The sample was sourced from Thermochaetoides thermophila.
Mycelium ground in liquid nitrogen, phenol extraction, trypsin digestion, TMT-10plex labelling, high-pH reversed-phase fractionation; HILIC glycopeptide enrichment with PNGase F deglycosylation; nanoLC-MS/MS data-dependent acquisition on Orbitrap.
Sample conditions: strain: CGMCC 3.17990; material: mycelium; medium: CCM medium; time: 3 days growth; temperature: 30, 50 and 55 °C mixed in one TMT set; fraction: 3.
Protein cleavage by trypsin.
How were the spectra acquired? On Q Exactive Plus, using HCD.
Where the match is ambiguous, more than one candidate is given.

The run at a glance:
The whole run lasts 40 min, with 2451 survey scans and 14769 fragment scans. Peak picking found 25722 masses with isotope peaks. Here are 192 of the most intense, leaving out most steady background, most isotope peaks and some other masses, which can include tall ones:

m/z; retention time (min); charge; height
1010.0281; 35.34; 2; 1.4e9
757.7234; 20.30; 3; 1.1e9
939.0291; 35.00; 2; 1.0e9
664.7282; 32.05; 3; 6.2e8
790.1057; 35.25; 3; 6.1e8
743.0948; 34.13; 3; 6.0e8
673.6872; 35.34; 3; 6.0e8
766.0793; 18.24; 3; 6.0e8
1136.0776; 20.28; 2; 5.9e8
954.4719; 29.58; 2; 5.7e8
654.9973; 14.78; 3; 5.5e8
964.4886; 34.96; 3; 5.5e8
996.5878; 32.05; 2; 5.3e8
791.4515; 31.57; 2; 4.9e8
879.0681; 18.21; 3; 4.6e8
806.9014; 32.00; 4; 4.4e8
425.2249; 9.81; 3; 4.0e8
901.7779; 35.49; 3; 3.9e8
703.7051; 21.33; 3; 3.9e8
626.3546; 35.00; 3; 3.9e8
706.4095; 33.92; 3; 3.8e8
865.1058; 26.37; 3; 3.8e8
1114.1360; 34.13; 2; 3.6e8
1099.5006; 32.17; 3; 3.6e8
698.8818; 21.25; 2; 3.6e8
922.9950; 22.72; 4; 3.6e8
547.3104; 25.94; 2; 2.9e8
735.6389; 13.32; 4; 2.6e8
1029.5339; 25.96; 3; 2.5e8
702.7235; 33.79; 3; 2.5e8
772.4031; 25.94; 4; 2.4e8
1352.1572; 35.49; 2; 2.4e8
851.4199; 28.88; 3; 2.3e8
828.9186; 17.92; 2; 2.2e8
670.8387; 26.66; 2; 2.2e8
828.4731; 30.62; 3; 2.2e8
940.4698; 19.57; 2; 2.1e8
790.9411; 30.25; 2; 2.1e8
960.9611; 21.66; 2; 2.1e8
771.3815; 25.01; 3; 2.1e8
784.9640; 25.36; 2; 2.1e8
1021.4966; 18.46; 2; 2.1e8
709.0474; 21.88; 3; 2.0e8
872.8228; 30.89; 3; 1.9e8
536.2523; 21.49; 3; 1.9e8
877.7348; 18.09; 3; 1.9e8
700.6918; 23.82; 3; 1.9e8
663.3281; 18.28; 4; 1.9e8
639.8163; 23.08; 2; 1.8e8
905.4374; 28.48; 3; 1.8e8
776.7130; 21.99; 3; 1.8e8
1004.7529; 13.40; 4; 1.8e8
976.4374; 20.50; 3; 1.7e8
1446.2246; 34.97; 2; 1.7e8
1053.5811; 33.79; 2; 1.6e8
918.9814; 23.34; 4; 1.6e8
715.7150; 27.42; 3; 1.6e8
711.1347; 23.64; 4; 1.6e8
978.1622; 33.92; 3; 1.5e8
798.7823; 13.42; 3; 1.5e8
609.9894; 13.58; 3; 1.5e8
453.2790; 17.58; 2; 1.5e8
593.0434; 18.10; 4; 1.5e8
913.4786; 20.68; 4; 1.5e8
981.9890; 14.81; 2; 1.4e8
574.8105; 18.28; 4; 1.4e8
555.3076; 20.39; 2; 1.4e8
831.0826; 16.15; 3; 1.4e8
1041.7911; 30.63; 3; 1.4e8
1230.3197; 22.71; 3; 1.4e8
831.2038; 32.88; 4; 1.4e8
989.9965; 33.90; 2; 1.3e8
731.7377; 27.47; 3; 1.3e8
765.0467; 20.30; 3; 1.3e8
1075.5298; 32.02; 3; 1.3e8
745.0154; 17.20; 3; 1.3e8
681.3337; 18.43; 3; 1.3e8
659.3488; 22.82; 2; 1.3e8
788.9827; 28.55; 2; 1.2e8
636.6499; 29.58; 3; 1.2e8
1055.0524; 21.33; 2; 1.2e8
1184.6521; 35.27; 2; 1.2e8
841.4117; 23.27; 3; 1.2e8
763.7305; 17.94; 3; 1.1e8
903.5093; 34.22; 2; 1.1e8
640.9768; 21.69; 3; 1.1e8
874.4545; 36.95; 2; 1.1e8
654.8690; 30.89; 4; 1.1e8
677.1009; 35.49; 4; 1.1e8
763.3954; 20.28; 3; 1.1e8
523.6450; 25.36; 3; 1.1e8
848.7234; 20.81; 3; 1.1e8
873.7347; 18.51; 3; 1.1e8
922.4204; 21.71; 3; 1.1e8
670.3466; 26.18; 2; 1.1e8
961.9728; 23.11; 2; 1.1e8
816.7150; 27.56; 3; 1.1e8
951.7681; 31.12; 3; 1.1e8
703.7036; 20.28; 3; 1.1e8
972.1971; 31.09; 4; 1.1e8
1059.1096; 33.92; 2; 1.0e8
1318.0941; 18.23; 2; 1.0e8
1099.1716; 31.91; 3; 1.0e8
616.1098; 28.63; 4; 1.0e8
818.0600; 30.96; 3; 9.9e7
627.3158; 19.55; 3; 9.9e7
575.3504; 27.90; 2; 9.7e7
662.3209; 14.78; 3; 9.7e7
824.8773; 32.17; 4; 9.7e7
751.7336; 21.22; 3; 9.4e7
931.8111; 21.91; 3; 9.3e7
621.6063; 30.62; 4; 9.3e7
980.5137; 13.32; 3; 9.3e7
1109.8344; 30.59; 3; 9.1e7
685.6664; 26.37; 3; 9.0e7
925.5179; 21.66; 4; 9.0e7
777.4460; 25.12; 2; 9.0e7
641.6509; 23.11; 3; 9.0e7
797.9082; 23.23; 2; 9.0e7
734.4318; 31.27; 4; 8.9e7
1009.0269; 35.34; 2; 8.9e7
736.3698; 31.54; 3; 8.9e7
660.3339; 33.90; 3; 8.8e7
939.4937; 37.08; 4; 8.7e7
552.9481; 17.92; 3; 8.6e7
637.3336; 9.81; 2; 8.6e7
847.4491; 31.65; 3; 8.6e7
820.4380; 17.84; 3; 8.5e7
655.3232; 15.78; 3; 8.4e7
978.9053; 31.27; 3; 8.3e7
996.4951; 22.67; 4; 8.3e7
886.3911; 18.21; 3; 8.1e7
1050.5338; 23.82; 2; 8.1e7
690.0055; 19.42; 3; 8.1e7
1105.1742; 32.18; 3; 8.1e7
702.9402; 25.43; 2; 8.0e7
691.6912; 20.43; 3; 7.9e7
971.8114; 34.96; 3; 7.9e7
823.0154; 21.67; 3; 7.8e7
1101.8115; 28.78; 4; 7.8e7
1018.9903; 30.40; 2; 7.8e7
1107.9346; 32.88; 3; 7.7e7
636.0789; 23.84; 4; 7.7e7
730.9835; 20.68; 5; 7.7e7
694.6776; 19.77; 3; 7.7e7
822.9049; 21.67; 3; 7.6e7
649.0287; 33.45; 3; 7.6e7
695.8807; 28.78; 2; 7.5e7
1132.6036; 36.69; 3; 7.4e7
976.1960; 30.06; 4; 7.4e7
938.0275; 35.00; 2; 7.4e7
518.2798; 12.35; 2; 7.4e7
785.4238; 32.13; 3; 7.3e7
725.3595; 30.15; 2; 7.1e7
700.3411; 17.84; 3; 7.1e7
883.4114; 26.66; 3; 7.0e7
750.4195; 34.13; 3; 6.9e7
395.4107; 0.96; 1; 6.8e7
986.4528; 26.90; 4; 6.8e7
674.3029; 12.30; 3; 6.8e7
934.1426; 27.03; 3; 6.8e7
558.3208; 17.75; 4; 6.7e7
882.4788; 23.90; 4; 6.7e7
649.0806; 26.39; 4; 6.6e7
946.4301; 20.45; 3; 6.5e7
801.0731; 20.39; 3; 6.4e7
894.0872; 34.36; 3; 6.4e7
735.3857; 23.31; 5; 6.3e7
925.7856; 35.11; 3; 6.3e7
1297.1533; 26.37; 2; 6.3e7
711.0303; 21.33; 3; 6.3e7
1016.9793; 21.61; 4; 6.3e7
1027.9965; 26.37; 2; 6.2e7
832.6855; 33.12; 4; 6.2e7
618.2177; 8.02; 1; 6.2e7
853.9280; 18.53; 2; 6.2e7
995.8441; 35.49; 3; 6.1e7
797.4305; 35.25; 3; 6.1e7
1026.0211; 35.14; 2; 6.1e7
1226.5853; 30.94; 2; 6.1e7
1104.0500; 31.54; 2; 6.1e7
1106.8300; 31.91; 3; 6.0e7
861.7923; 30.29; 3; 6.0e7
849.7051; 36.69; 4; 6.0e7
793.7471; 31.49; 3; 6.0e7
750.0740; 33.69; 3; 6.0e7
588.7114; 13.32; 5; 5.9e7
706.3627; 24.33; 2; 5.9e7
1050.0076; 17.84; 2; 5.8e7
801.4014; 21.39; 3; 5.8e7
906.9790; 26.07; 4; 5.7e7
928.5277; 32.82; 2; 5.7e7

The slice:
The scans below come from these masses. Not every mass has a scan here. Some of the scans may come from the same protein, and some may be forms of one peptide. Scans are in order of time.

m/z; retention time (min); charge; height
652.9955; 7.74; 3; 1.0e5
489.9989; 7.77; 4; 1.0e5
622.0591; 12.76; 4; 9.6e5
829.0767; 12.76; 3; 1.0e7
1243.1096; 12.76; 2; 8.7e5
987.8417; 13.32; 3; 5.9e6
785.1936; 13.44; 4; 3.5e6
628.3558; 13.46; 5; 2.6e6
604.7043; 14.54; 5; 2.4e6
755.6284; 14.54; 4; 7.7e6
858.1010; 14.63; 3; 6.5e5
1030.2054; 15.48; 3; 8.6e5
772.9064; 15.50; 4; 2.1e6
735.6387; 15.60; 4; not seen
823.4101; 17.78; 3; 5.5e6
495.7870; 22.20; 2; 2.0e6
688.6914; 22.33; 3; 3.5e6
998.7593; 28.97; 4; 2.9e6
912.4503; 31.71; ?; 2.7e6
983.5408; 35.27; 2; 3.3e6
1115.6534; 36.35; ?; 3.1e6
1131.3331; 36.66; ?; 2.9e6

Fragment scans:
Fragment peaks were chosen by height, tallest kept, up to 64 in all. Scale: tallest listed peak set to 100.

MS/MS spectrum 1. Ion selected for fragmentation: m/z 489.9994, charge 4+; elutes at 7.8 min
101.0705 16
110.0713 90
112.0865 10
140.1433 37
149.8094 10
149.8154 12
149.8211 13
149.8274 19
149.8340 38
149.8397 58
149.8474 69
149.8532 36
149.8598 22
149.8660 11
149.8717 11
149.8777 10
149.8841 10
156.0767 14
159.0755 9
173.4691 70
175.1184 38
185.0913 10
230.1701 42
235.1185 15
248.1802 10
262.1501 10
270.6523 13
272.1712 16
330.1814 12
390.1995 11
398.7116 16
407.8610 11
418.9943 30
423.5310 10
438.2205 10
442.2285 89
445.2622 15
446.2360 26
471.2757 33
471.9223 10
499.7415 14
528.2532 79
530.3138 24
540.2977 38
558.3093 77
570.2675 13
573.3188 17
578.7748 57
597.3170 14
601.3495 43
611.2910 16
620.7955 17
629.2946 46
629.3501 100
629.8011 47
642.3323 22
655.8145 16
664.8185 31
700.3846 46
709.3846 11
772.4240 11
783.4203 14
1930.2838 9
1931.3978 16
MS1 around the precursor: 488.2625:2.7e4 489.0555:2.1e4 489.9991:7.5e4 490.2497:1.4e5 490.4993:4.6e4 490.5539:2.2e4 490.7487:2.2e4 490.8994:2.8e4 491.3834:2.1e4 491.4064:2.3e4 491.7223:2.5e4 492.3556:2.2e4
ID: (tmt)-PSGSAATTGDSHGRPSSR
Confidence in the match: confident
Not ruled out: none
Labelled peaks: {"immonium H": 110.07, "immonium R-NH3": 112.09, "int SA": 159.08, "y1": 175.12, "int PS": 185.09, "cleaved tag": 230.17, "y2": 262.15, "y6 2+": 330.18, "y7-NH3 2+": 390.20, "y7 2+": 398.71, "int SHGR": 438.22, "y8 2+": 442.23, "y4": 446.24, "b3": 471.28, "y9 2+": 499.74, "y10 2+": 528.25, "a4": 530.31, "b4-H2O": 540.30, "b4": 558.31, "y11-NH3 2+": 570.27, "y11 2+": 578.77, "a5": 601.35, "y12 2+": 629.29, "b5": 629.35, "y12 2+ isotope": 629.80, "y6-NH3": 642.33, "y13-H2O 2+": 655.81, "y13 2+": 664.82, "b6": 700.38, "b7-H2O": 783.42}

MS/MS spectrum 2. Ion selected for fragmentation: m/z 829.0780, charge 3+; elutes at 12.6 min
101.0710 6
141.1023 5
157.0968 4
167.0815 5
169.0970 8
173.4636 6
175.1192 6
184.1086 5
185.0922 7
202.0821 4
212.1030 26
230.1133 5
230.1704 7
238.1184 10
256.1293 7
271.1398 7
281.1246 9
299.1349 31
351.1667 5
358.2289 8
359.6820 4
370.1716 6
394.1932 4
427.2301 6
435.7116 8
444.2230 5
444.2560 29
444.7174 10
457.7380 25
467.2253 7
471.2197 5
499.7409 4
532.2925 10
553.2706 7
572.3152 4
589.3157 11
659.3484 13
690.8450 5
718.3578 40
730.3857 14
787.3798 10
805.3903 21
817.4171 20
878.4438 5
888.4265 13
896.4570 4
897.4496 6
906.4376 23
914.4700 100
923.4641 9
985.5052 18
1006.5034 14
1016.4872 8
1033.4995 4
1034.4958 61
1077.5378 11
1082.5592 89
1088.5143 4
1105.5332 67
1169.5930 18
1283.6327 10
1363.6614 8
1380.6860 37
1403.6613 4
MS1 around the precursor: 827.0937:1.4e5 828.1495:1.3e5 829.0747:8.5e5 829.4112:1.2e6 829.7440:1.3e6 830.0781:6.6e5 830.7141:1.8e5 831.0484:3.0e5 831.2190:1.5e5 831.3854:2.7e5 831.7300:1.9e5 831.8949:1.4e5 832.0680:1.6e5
ID: (tmt)-QSSGESTQAPNSPAPSASQPATR
Confidence in the match: confident
Not ruled out: none
Labelled peaks: {"immonium Q": 101.07, "int AP-CO": 141.10, "int SP-CO": 157.10, "int SP-H2O": 167.08, "int AP": 169.10, "y1": 175.12, "int PN-CO": 184.11, "int SP": 185.09, "int NS": 202.08, "int PN": 212.10, "int TQ": 230.11, "cleaved tag": 230.17, "int SPA-H2O": 238.12, "int SPA": 256.13, "int PNS-H2O": 281.12, "int PNS": 299.13, "b1": 358.23, "int APNS": 370.17, "y4-NH3": 427.23, "y4": 444.26, "y9 2+": 457.74, "int PNSPA": 467.23, "int PSASQ": 471.22, "b3": 532.29, "y5": 572.32, "b4": 589.32, "y6": 659.35, "y14 2+": 690.85, "b5": 718.36, "y7": 730.39, "b6-H2O": 787.38, "b6": 805.39, "y8": 817.42, "a7": 878.44, "b7-H2O": 888.43, "y9-H2O": 896.46, "y9-NH3": 897.45, "b7": 906.44, "y9": 914.47, "y10": 985.51, "a8": 1006.50, "b8-H2O": 1016.49, "b8": 1034.50, "a9": 1077.54, "y11": 1082.56, "b9-NH3": 1088.51, "b9": 1105.53, "y12": 1169.59, "y13": 1283.63, "y14-NH3": 1363.66, "y14": 1380.69, "b12": 1403.66}

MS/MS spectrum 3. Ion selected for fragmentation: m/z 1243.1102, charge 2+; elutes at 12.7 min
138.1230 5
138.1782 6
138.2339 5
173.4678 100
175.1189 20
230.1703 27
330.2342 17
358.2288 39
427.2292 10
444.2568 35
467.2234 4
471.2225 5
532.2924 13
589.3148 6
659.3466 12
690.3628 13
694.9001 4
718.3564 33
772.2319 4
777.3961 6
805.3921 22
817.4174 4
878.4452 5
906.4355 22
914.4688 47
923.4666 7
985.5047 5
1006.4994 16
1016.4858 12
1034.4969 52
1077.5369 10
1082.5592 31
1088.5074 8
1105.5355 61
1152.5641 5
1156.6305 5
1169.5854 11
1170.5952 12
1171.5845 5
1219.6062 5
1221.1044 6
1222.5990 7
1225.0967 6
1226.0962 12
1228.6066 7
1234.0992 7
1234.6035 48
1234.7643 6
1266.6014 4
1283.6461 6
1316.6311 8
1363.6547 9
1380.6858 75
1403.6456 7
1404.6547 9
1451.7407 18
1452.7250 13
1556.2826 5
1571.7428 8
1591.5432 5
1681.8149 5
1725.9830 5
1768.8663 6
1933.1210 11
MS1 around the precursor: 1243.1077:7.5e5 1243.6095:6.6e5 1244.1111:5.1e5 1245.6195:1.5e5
The same neutral mass as scan 2, in a different charge state and at about the same time. Shared peaks include that scan's y4, y6, y8, y9, y10, y11, y12 and y14.
ID: (tmt)-QSSGESTQAPNSPAPSASQPATR
Confidence in the match: confident
Not ruled out: none
Labelled peaks: {"y1": 175.12, "cleaved tag": 230.17, "a1": 330.23, "b1": 358.23, "y4-NH3": 427.23, "y4": 444.26, "int PNSPA": 467.22, "int PSASQ": 471.22, "b3": 532.29, "b4": 589.31, "y6": 659.35, "a5": 690.36, "b5": 718.36, "a6": 777.40, "b6": 805.39, "y8": 817.42, "a7": 878.45, "b7": 906.44, "y9": 914.47, "y10": 985.50, "a8": 1006.50, "b8-H2O": 1016.49, "b8": 1034.50, "a9": 1077.54, "y11": 1082.56, "b9-NH3": 1088.51, "b9": 1105.54, "y12-NH3": 1152.56, "y12": 1169.59, "y12 isotope": 1170.60, "parent-H2O 2+": 1234.10, "parent-NH3 2+": 1234.60, "y13-NH3": 1266.60, "b11": 1316.63, "y14-NH3": 1363.65, "y14": 1380.69, "b14": 1571.74}

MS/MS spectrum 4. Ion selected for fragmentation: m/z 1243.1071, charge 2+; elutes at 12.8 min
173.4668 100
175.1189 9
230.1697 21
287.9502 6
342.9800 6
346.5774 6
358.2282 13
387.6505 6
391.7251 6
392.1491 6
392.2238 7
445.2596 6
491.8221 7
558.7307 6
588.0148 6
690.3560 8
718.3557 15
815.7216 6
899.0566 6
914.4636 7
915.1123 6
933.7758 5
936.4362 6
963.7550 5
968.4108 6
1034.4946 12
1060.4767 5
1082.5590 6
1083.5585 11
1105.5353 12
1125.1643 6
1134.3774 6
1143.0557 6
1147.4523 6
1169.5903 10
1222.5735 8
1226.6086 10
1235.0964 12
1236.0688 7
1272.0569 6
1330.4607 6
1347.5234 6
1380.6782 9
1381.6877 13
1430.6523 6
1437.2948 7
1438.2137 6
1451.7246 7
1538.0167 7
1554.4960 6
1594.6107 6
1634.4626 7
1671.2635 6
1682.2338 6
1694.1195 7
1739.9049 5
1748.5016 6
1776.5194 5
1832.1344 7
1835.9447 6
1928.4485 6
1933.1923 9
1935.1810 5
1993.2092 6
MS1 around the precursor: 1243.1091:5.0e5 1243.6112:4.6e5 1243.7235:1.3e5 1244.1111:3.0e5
Same precursor as scan 3 and at about the same time. Shared peaks include scan 3's b5, b8, b9, y1, y9, y11, y12 and y14.
ID: (tmt)-QSSGESTQAPNSPAPSASQPATR
Confidence in the match: fairly confident
Not ruled out: none
Labelled peaks: {"y1": 175.12, "cleaved tag": 230.17, "b1": 358.23, "b2": 445.26, "b5": 718.36, "y9": 914.46, "b8": 1034.49, "y11": 1082.56, "b9": 1105.54, "y12": 1169.59, "y14": 1380.68, "y14 isotope": 1381.69, "y15": 1451.72}

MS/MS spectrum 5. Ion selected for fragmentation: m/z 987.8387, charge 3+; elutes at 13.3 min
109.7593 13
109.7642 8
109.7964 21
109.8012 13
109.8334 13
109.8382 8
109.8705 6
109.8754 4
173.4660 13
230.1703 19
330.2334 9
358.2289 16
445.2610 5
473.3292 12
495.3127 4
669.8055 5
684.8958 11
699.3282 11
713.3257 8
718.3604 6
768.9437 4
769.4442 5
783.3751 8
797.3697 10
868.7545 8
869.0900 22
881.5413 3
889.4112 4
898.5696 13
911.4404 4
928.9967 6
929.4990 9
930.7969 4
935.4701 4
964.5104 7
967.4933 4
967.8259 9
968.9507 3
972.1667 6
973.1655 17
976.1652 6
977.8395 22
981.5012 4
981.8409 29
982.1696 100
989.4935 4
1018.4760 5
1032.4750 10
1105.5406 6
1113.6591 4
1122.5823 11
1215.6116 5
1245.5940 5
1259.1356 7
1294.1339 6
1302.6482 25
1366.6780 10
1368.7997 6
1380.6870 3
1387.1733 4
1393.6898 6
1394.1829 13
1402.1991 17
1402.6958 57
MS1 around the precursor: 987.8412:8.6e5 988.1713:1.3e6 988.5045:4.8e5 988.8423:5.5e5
ID: unknown

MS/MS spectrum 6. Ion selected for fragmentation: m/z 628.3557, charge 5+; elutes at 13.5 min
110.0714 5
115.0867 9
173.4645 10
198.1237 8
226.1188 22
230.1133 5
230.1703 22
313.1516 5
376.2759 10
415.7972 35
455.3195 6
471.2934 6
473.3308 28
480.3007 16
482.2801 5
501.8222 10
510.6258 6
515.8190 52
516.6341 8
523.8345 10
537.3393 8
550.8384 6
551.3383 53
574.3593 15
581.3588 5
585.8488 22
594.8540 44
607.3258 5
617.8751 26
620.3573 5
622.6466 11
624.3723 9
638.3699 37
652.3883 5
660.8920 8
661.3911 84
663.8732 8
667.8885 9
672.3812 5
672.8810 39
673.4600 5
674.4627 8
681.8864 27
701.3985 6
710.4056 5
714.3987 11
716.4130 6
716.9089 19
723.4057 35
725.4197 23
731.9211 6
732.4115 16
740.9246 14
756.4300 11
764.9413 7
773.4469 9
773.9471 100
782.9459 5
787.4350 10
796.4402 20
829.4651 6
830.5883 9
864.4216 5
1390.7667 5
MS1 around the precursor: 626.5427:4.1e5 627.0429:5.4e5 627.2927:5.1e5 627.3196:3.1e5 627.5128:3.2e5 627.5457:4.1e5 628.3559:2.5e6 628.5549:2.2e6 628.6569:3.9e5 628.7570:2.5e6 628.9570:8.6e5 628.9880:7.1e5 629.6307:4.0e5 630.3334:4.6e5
ID: (tmt)-SK(tmt)PTSAASSSTQPQSSTTDK(tmt)PK(tmt)
Confidence in the match: confident
Not ruled out: none
Labelled peaks: {"int QP-CO": 198.12, "int QP": 226.12, "int TQ": 230.11, "cleaved tag": 230.17, "int PQS": 313.15, "y1": 376.28, "y3 2+": 415.80, "y2-H2O": 455.32, "b5-H2O 2+": 471.29, "y2": 473.33, "b5 2+": 480.30, "b6 2+": 515.82, "y5 2+": 523.83, "b7 2+": 551.34, "y6 2+": 574.36, "b8-H2O 2+": 585.85, "b8 2+": 594.85, "y7 2+": 617.88, "b9 2+": 638.37, "y8-H2O 2+": 652.39, "y8 2+": 661.39, "b10-H2O 2+": 672.88, "b2": 674.46, "b10 2+": 681.89, "y9-H2O 2+": 716.41, "y9-NH3 2+": 716.91, "b11-H2O 2+": 723.41, "y9 2+": 725.42, "b11 2+": 732.41, "y10-H2O 2+": 764.94, "y10 2+": 773.95, "b12-H2O 2+": 787.44, "b12 2+": 796.44, "y11-NH3 2+": 829.47, "y3": 830.59}

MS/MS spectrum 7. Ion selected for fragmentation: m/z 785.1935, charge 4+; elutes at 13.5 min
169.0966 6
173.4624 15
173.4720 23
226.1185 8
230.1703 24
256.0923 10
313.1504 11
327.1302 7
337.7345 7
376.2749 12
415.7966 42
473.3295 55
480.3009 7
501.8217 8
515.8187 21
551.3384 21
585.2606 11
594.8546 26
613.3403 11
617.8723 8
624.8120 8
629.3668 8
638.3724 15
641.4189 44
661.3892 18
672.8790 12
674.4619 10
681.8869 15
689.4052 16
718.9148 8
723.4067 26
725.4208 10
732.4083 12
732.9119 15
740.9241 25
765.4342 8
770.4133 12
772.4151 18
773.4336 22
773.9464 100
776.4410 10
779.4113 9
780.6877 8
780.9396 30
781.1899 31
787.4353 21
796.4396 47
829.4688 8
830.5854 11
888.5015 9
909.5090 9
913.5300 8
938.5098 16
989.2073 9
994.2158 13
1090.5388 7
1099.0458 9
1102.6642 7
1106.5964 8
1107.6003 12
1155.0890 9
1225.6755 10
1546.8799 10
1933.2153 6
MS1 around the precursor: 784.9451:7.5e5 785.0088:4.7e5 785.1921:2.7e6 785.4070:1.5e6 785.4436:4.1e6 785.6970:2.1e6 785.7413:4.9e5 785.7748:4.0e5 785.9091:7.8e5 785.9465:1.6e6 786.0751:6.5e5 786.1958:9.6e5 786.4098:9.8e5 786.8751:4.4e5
The same neutral mass as scan 6, in a different charge state and at about the same time. Recurring here: that scan's y1, y2, y3, y3 2+, y7 2+, y8 2+, y9 2+ and y10 2+.
ID: (tmt)-SK(tmt)PTSAASSSTQPQSSTTDK(tmt)PK(tmt)
Confidence in the match: confident
Not ruled out: none
Labelled peaks: {"int QP": 226.12, "cleaved tag": 230.17, "int PQS": 313.15, "b2 2+": 337.73, "y1": 376.27, "y3 2+": 415.80, "y2": 473.33, "b5 2+": 480.30, "b6 2+": 515.82, "b7 2+": 551.34, "b8 2+": 594.85, "y7 2+": 617.87, "b9-H2O 2+": 629.37, "b9 2+": 638.37, "y8 2+": 661.39, "b10-H2O 2+": 672.88, "b2": 674.46, "b10 2+": 681.89, "b11-H2O 2+": 723.41, "y9 2+": 725.42, "b11 2+": 732.41, "b11 2+ isotope": 732.91, "y10-NH3 2+": 765.43, "y10 2+": 773.95, "parent-H2O 4+": 780.69, "parent-NH3 4+": 780.94, "parent-NH3 4+ isotope": 781.19, "b12-H2O 2+": 787.44, "b12 2+": 796.44, "y11-NH3 2+": 829.47, "y3": 830.59, "y12 2+": 888.50, "y10": 1546.88}

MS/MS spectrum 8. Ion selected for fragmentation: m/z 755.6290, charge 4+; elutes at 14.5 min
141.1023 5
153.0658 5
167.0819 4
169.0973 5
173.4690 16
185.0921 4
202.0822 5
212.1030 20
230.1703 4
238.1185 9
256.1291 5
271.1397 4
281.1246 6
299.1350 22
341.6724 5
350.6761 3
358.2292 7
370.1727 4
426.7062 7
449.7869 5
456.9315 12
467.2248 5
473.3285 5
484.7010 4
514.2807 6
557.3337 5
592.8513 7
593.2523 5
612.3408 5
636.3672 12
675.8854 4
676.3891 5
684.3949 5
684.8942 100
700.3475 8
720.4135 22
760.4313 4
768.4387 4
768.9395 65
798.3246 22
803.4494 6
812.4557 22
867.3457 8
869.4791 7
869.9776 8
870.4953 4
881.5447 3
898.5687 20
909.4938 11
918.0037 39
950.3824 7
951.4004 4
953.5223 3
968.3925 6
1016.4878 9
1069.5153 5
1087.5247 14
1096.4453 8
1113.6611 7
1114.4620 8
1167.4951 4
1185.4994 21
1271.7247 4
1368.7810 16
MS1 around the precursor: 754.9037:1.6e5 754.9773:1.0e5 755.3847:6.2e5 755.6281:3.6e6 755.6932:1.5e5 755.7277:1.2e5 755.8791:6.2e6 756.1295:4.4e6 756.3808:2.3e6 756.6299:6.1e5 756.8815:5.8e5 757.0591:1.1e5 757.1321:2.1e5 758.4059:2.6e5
ID: (tmt)-QS(ph)SGESTQAPNSPAPSASQPATRPK(tmt)
Confidence in the match: tentative
Not ruled out: (tmt)-QSS(ph)GESTQAPNSPAPSASQPATRPK(tmt) (tentative)
Localization is not certain.
Labelled peaks, assuming the first: {"int AP-CO": 141.10, "int SP-H2O": 167.08, "int AP": 169.10, "int SP": 185.09, "int NS": 202.08, "int PN": 212.10, "cleaved tag": 230.17, "int SPA-H2O": 238.12, "int SPA": 256.13, "int PNS-H2O": 281.12, "int PNS": 299.14, "b1": 358.23, "int APNS": 370.17, "y6 2+": 449.79, "y11 3+": 456.93, "int PNSPA": 467.22, "y2": 473.33, "b3-H3PO4": 514.28, "y8 2+": 557.33, "y9 2+": 592.85, "y16 3+": 612.34, "y10 2+": 636.37, "y11-H2O 2+": 675.89, "y11-H2O 2+ isotope": 676.39, "y11 2+": 684.89, "b5-H3PO4": 700.35, "y12 2+": 720.41, "y13-NH3 2+": 760.43, "y13 2+": 768.94, "b5": 798.32, "y14-H2O 2+": 803.45, "y14 2+": 812.46, "b6-H2O": 867.35, "y15 2+": 869.48, "y15 2+ isotope": 869.98, "y6-NH3": 881.54, "y6": 898.57, "y16-NH3 2+": 909.49, "y16 2+": 918.00, "y17 2+": 953.52, "b7-H2O": 968.39, "b8-H3PO4": 1016.49, "b9-H3PO4": 1087.52, "b8-H2O": 1096.45, "y8": 1113.66, "b8": 1114.46, "b9-H2O": 1167.50, "b9": 1185.50, "y10": 1271.72, "y11": 1368.78}

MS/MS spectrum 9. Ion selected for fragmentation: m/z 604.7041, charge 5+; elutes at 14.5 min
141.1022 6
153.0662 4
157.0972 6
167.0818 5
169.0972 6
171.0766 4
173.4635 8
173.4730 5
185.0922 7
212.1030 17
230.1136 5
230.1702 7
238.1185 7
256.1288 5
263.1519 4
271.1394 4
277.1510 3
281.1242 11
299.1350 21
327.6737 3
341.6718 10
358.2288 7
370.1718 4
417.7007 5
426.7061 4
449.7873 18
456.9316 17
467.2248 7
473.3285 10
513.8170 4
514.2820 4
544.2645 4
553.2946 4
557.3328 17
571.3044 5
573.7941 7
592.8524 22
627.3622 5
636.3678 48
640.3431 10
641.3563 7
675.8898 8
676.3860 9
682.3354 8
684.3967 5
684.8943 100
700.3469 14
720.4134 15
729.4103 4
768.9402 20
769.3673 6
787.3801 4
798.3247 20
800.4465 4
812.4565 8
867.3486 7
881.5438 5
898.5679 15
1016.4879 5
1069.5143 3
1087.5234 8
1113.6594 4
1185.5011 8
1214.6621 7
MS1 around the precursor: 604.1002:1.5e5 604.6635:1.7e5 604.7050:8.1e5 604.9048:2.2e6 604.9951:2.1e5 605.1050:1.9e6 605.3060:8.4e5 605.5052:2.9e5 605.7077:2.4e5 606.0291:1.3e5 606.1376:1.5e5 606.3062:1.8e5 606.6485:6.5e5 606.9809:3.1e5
ID: (tmt)-QS(ph)SGESTQAPNSPAPSASQPATRPK(tmt)
Confidence in the match: tentative
Not ruled out: (tmt)-QSS(ph)GESTQAPNSPAPSASQPATRPK(tmt) (tentative)
Localization is not certain.
Labelled peaks, assuming the first: {"int AP-CO": 141.10, "int SP-CO": 157.10, "int SP-H2O": 167.08, "int AP": 169.10, "int SP": 185.09, "int PN": 212.10, "int TQ": 230.11, "cleaved tag": 230.17, "int SPA-H2O": 238.12, "int SPA": 256.13, "int PNS-H2O": 281.12, "int PNS": 299.14, "b1": 358.23, "int APNS": 370.17, "y6 2+": 449.79, "y11 3+": 456.93, "int PNSPA": 467.22, "y2": 473.33, "y7 2+": 513.82, "b3-H3PO4": 514.28, "y8 2+": 557.33, "b4-H3PO4": 571.30, "y9 2+": 592.85, "y10-H2O 2+": 627.36, "y10 2+": 636.37, "y11-H2O 2+": 675.89, "y11-NH3 2+": 676.39, "y11 2+": 684.89, "b5-H3PO4": 700.35, "y12 2+": 720.41, "y13 2+": 768.94, "b6-H3PO4": 787.38, "b5": 798.32, "y14 2+": 812.46, "b6-H2O": 867.35, "y6-NH3": 881.54, "y6": 898.57, "b8-H3PO4": 1016.49, "b9-H3PO4": 1087.52, "y8": 1113.66, "b9": 1185.50}

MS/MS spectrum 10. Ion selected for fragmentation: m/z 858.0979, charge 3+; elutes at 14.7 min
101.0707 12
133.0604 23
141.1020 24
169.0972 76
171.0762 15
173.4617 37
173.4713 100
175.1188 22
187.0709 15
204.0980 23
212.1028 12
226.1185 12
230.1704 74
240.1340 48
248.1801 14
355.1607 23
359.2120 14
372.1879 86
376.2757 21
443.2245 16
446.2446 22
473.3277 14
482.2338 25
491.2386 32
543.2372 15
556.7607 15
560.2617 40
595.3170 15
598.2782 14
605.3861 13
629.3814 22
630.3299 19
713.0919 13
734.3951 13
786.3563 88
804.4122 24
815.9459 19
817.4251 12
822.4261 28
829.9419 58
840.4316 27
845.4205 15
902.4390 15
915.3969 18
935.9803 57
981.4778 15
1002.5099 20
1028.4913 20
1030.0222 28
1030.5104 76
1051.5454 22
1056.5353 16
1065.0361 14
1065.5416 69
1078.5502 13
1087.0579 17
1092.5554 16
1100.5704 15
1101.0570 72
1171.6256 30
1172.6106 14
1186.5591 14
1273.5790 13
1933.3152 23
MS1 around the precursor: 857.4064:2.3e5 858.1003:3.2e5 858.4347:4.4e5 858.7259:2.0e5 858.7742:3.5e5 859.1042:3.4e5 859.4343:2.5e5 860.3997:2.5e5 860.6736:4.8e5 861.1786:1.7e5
ID: (tmt)-ESPSSQGQPSSK(tmt)PDTSAAPAAN
Confidence in the match: confident
Not ruled out: none
Labelled peaks: {"immonium Q": 101.07, "y1": 133.06, "y2-NH3": 187.07, "y2": 204.10, "cleaved tag": 230.17, "int AAP": 240.13, "y4-NH3": 355.16, "b1": 359.21, "y4": 372.19, "y5": 443.22, "b2": 446.24, "int PDTSAA": 543.24, "int PSSK(tmt)": 629.38, "b4": 630.33, "a6": 817.43, "b12 2+": 829.94, "b6": 845.42, "b7": 902.44, "b14 2+": 935.98, "a8": 1002.51, "b16 2+": 1030.02, "b8": 1030.51, "b17-H2O 2+": 1056.54, "b17 2+": 1065.54, "b18 2+": 1101.06}

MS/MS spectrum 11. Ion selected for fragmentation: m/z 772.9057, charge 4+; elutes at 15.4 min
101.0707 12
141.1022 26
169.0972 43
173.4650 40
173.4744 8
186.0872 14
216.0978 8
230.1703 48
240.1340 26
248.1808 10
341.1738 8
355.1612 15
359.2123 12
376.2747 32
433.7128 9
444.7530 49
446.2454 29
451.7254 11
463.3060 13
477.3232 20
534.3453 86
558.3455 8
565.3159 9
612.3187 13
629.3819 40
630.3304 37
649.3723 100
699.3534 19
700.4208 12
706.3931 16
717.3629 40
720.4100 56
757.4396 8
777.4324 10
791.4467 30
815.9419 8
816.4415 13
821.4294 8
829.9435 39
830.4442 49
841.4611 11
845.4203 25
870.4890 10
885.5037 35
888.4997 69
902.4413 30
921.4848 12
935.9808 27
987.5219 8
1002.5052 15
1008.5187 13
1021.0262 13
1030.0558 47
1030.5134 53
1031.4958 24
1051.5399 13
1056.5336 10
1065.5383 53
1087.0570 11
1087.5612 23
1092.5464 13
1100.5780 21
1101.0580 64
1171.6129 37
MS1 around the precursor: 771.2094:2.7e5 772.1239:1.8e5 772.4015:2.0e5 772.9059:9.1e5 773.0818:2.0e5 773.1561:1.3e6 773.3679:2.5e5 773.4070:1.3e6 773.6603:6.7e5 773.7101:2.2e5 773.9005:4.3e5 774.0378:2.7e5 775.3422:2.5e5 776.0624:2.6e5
Compared with scan 10, this peptide measures about 516.32 Da heavier. The peaks in common include that scan's b2, b4, b6, b7, b12 2+, b14 2+, b17 2+ and b18 2+. Shifted by that mass: scan 10's y1 to 649.37 (y4 here), y2 to 720.41 (y5 here), y4 to 888.50 (y7 here).
ID: (tmt)-ESPSSQGQPSSK(tmt)PDTSAAPAAN(deam)GTK(tmt)
Confidence in the match: confident
Not ruled out: none
Labelled peaks: {"immonium Q": 101.07, "int AP-CO": 141.10, "int AP": 169.10, "int QG": 186.09, "int SQ": 216.10, "cleaved tag": 230.17, "int AAP": 240.13, "int PAAN(deam)": 355.16, "b1": 359.21, "y1": 376.27, "y7 2+": 444.75, "b2": 446.25, "y2": 477.32, "y3": 534.35, "b4-H2O": 612.32, "int PSSK(tmt)": 629.38, "b4": 630.33, "y4": 649.37, "b5-H2O": 699.35, "b5": 717.36, "y5": 720.41, "y6": 791.45, "b12-NH3 2+": 821.43, "b12 2+": 829.94, "b12 2+ isotope": 830.44, "int PSSK(tmt)PD": 841.46, "b6": 845.42, "y7-H2O": 870.49, "y7": 888.50, "b7": 902.44, "b14 2+": 935.98, "y17 2+": 1030.06, "b17-H2O 2+": 1056.53, "b17 2+": 1065.54, "b18-NH3 2+": 1092.55, "y10-NH3": 1100.58, "b18 2+": 1101.06}

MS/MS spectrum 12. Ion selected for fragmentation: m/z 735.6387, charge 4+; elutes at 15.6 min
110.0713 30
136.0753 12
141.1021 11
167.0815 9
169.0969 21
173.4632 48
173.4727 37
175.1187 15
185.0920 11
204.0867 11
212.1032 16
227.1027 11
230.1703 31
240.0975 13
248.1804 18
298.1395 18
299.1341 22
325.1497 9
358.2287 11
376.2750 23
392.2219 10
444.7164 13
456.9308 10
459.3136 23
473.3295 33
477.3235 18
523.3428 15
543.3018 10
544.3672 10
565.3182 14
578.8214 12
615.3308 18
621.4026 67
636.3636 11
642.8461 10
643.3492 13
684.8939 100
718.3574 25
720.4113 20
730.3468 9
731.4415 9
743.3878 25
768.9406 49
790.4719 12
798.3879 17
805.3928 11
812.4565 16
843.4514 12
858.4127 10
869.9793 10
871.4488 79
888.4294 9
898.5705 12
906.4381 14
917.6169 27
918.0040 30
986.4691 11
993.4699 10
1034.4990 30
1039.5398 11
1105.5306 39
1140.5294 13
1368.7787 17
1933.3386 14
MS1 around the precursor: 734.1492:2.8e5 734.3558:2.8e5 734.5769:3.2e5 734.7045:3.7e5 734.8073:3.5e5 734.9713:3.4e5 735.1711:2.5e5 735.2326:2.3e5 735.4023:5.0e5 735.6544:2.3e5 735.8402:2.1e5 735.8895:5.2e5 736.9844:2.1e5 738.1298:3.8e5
Relative to scan 2, the neutral mass is about 454.31 Da heavier. Recurring here: scan 2's b1, b5, b6, b7, b8 and b9. Shifted by that mass, divided by the ion's charge: scan 2's y4 to 898.57 (y6 here), y9 to 1368.78 (y11 here), y9 2+ to 684.89 (y11 2+ here), y14 2+ to 918.00 (y16 2+ here).
ID: (tmt)-QSSGESTQAPNSPAPSASQPATRPK(tmt)
Confidence in the match: confident
Not ruled out: none
Labelled peaks: {"cleaved tag": 230.17, "int PNS": 299.13, "b1": 358.23, "y1": 376.28, "y11 3+": 456.93, "y2": 473.33, "y10 2+": 636.36, "y11 2+": 684.89, "b5": 718.36, "y12 2+": 720.41, "y13 2+": 768.94, "b6": 805.39, "y14 2+": 812.46, "b7-H2O": 888.43, "y6": 898.57, "b7": 906.44, "y16 2+": 918.00, "b8": 1034.50, "b9": 1105.53, "y11": 1368.78}

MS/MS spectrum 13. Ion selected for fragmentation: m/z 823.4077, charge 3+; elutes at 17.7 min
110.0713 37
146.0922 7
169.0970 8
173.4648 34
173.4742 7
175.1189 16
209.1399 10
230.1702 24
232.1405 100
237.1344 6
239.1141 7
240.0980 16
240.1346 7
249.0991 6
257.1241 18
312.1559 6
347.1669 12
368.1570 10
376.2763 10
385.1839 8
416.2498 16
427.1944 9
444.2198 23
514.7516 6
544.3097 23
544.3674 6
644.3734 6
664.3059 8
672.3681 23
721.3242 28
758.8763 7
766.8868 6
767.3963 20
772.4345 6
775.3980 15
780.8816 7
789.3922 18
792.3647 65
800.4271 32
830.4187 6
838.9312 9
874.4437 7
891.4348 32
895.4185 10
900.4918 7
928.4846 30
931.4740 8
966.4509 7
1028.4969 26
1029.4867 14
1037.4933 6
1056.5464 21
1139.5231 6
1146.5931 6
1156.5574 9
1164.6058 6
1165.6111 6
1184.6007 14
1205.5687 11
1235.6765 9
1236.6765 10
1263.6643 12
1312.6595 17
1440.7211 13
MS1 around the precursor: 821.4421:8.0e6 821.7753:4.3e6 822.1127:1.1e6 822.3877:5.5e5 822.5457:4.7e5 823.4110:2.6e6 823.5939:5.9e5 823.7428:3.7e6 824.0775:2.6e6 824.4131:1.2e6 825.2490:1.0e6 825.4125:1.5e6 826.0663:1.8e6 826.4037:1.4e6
ID: (tmt)-WQQQQQQQQHVAGGYPN(deam)GR
Confidence in the match: confident
Not ruled out: none
Labelled peaks: {"immonium H": 110.07, "y1": 175.12, "int HV-CO": 209.14, "cleaved tag": 230.17, "y2": 232.14, "int HV": 237.13, "int QQ": 257.12, "y3": 347.17, "int QQQ": 385.18, "b1": 416.25, "y4-NH3": 427.19, "y4": 444.22, "y10 2+": 514.75, "b2": 544.31, "a3": 644.37, "y6": 664.31, "b3": 672.37, "y7": 721.32, "a4": 772.43, "b10-NH3 2+": 780.88, "b10 2+": 789.39, "y8": 792.36, "b4": 800.43, "b11-NH3 2+": 830.42, "b11 2+": 838.93, "b12 2+": 874.44, "y9": 891.43, "a5": 900.49, "b5": 928.48, "b14 2+": 931.47, "y10": 1028.50, "b6": 1056.55, "y11-NH3": 1139.52, "y11": 1156.56, "b7": 1184.60, "b8": 1312.66, "b9": 1440.72}

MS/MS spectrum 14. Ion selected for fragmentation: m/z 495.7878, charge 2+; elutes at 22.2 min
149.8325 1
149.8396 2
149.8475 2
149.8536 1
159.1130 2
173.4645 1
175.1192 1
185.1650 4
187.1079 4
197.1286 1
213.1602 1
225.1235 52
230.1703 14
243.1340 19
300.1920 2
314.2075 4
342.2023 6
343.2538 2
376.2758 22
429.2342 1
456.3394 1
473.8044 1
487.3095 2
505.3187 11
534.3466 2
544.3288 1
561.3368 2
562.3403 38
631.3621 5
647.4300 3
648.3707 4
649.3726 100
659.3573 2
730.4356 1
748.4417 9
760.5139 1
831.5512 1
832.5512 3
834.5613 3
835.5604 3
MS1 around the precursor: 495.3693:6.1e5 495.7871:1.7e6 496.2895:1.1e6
ID: (ac)-SLVSGEK(tmt)
Confidence in the match: confident
Not ruled out: none
Labelled peaks: {"int VS-CO": 159.11, "int LV-CO": 185.17, "int VS": 187.11, "int LV": 213.16, "b2-H2O": 225.12, "cleaved tag": 230.17, "b2": 243.13, "int LVS": 300.19, "a3": 314.21, "b3": 342.20, "y1": 376.28, "b4": 429.23, "y2-H2O": 487.31, "y2": 505.32, "y3-H2O": 544.33, "y3": 562.34, "y4-H2O": 631.36, "y4": 649.37, "y5-H2O": 730.44, "y5": 748.44}

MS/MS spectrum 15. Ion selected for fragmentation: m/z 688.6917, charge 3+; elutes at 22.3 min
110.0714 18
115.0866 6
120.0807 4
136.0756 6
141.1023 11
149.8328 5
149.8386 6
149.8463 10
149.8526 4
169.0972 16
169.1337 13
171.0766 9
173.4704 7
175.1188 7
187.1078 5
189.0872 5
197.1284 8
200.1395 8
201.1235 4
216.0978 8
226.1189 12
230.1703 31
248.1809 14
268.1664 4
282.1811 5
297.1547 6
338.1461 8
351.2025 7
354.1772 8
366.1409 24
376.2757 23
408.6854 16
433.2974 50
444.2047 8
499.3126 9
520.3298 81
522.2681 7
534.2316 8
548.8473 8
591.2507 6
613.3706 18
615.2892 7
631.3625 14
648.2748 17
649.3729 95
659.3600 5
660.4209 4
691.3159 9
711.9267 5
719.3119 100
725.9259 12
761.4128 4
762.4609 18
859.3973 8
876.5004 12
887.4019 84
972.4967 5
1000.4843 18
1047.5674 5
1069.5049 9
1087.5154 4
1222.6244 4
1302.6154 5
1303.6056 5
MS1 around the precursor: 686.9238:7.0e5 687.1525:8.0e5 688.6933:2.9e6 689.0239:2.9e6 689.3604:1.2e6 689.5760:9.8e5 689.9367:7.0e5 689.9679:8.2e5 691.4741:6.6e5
ID: (ac)-ADHPAGGAPALSTNIESGK(tmt)
Confidence in the match: confident
Not ruled out: none
Labelled peaks: {"immonium H": 110.07, "int PA-CO": 141.10, "int PA": 169.10, "int ST-H2O": 171.08, "int ST": 189.09, "int LS": 201.12, "int TN": 216.10, "int PAG": 226.12, "cleaved tag": 230.17, "int PAL": 282.18, "int GAPA": 297.15, "a3": 338.15, "int PAGGA": 354.18, "b3": 366.14, "y1": 376.28, "b9 2+": 408.69, "y2": 433.30, "b10 2+": 444.20, "y3": 520.33, "b5": 534.23, "b6": 591.25, "y4-H2O": 631.36, "b7": 648.27, "y4": 649.37, "a8": 691.32, "b8": 719.31, "y5": 762.46, "y6": 876.50, "b10": 887.40, "a11": 972.50, "b11": 1000.48, "b12-H2O": 1069.50, "b12": 1087.52, "b14": 1302.62}

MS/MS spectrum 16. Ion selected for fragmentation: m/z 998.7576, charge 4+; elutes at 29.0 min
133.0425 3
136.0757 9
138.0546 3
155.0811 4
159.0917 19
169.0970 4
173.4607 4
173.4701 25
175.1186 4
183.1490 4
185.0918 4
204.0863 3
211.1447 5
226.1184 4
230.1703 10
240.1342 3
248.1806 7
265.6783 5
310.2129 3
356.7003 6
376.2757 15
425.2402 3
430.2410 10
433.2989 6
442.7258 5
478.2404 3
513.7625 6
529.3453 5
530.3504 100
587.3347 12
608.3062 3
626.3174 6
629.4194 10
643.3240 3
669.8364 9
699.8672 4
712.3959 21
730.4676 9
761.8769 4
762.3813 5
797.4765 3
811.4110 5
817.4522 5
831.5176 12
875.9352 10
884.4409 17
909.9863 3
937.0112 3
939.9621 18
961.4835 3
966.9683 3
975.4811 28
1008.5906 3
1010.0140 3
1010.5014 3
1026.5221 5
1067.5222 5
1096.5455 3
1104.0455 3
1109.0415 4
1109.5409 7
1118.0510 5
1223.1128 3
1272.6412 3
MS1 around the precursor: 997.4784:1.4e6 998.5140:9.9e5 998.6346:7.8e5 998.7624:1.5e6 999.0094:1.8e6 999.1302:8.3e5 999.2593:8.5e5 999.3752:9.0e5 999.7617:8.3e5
ID: (tmt)-GGRPN(deam)GNAAPQSPSVEQAPSTPIVDEEGWTTVPGK(tmt) as its M+2 isotope
Confidence in the match: tentative
Not ruled out: none
Labelled peaks: {"immonium W": 159.09, "cleaved tag": 230.17, "int AAP": 240.13, "y3 2+": 265.68, "int PIV": 310.21, "b5 2+": 356.70, "y1": 376.28, "int PIVD": 425.24, "y2": 433.30, "y3": 530.35, "y4": 629.42, "b5": 712.40, "y5": 730.47, "y6": 831.52, "b21-NH3 2+": 1109.04, "b21-NH3 2+ isotope": 1109.54}

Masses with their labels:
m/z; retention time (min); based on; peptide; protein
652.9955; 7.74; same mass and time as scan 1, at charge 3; (tmt)-PSGSAATTGDSHGRPSSR; Uncharacterized protein (G0SBX7)
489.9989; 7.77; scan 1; (tmt)-PSGSAATTGDSHGRPSSR; Uncharacterized protein (G0SBX7)
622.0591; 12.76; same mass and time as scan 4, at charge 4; (tmt)-QSSGESTQAPNSPAPSASQPATR; Translation initiation factor 4B-like protein (G0S6U9)
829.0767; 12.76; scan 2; (tmt)-QSSGESTQAPNSPAPSASQPATR; Translation initiation factor 4B-like protein (G0S6U9)
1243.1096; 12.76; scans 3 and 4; (tmt)-QSSGESTQAPNSPAPSASQPATR; Translation initiation factor 4B-like protein (G0S6U9)
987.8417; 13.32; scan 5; not assigned; -
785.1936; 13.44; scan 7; (tmt)-SK(tmt)PTSAASSSTQPQSSTTDK(tmt)PK(tmt); Uncharacterized protein (G0SBX7)
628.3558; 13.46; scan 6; (tmt)-SK(tmt)PTSAASSSTQPQSSTTDK(tmt)PK(tmt); Uncharacterized protein (G0SBX7)
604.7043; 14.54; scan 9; (tmt)-QS(ph)SGESTQAPNSPAPSASQPATRPK(tmt) (site uncertain); Translation initiation factor 4B-like protein (G0S6U9)
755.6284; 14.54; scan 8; (tmt)-QS(ph)SGESTQAPNSPAPSASQPATRPK(tmt) (site uncertain); Translation initiation factor 4B-like protein (G0S6U9)
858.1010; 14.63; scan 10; (tmt)-ESPSSQGQPSSK(tmt)PDTSAAPAAN; Uncharacterized protein (G0SBX7)
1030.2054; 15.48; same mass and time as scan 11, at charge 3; (tmt)-ESPSSQGQPSSK(tmt)PDTSAAPAAN(deam)GTK(tmt); Uncharacterized protein (G0SBX7)
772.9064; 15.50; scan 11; (tmt)-ESPSSQGQPSSK(tmt)PDTSAAPAAN(deam)GTK(tmt); Uncharacterized protein (G0SBX7)
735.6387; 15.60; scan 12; (tmt)-QSSGESTQAPNSPAPSASQPATRPK(tmt); Translation initiation factor 4B-like protein (G0S6U9)
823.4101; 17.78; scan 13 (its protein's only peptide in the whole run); (tmt)-WQQQQQQQQHVAGGYPN(deam)GR; Eliminates the production of nonsense-containing-like protein (G0SE91) (rests on one peptide)
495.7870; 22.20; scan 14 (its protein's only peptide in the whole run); (ac)-SLVSGEK(tmt); Putative ribosomal protein (G0S6J7) (rests on one peptide)
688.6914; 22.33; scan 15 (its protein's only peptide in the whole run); (ac)-ADHPAGGAPALSTNIESGK(tmt); Plasma membrane ATPase (G0S027) (rests on one peptide)
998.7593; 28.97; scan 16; (tmt)-GGRPN(deam)GNAAPQSPSVEQAPSTPIVDEEGWTTVPGK(tmt) as its M+2 isotope (uncertain); Translation initiation factor 4B-like protein (G0S6U9), if the peptide is right
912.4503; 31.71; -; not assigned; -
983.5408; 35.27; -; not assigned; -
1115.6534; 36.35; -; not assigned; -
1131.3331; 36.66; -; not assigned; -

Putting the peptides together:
- Scans 1, 6, 7, 10 and 11: 4 peptides of Uncharacterized protein (CTHT_0055160, G0SBX7, Chaetomium thermophilum). These scans cover residues 122-146, 314-331 and 436-457 of its 605 residues.
- Scans 2, 3, 4, 8, 9 and 12: 2 peptides of Translation initiation factor 4B-like protein (CTHT_0026950, G0S6U9, Chaetomium thermophilum). These scans cover residues 284-308 of its 526 residues. Scan 16 may belong here too.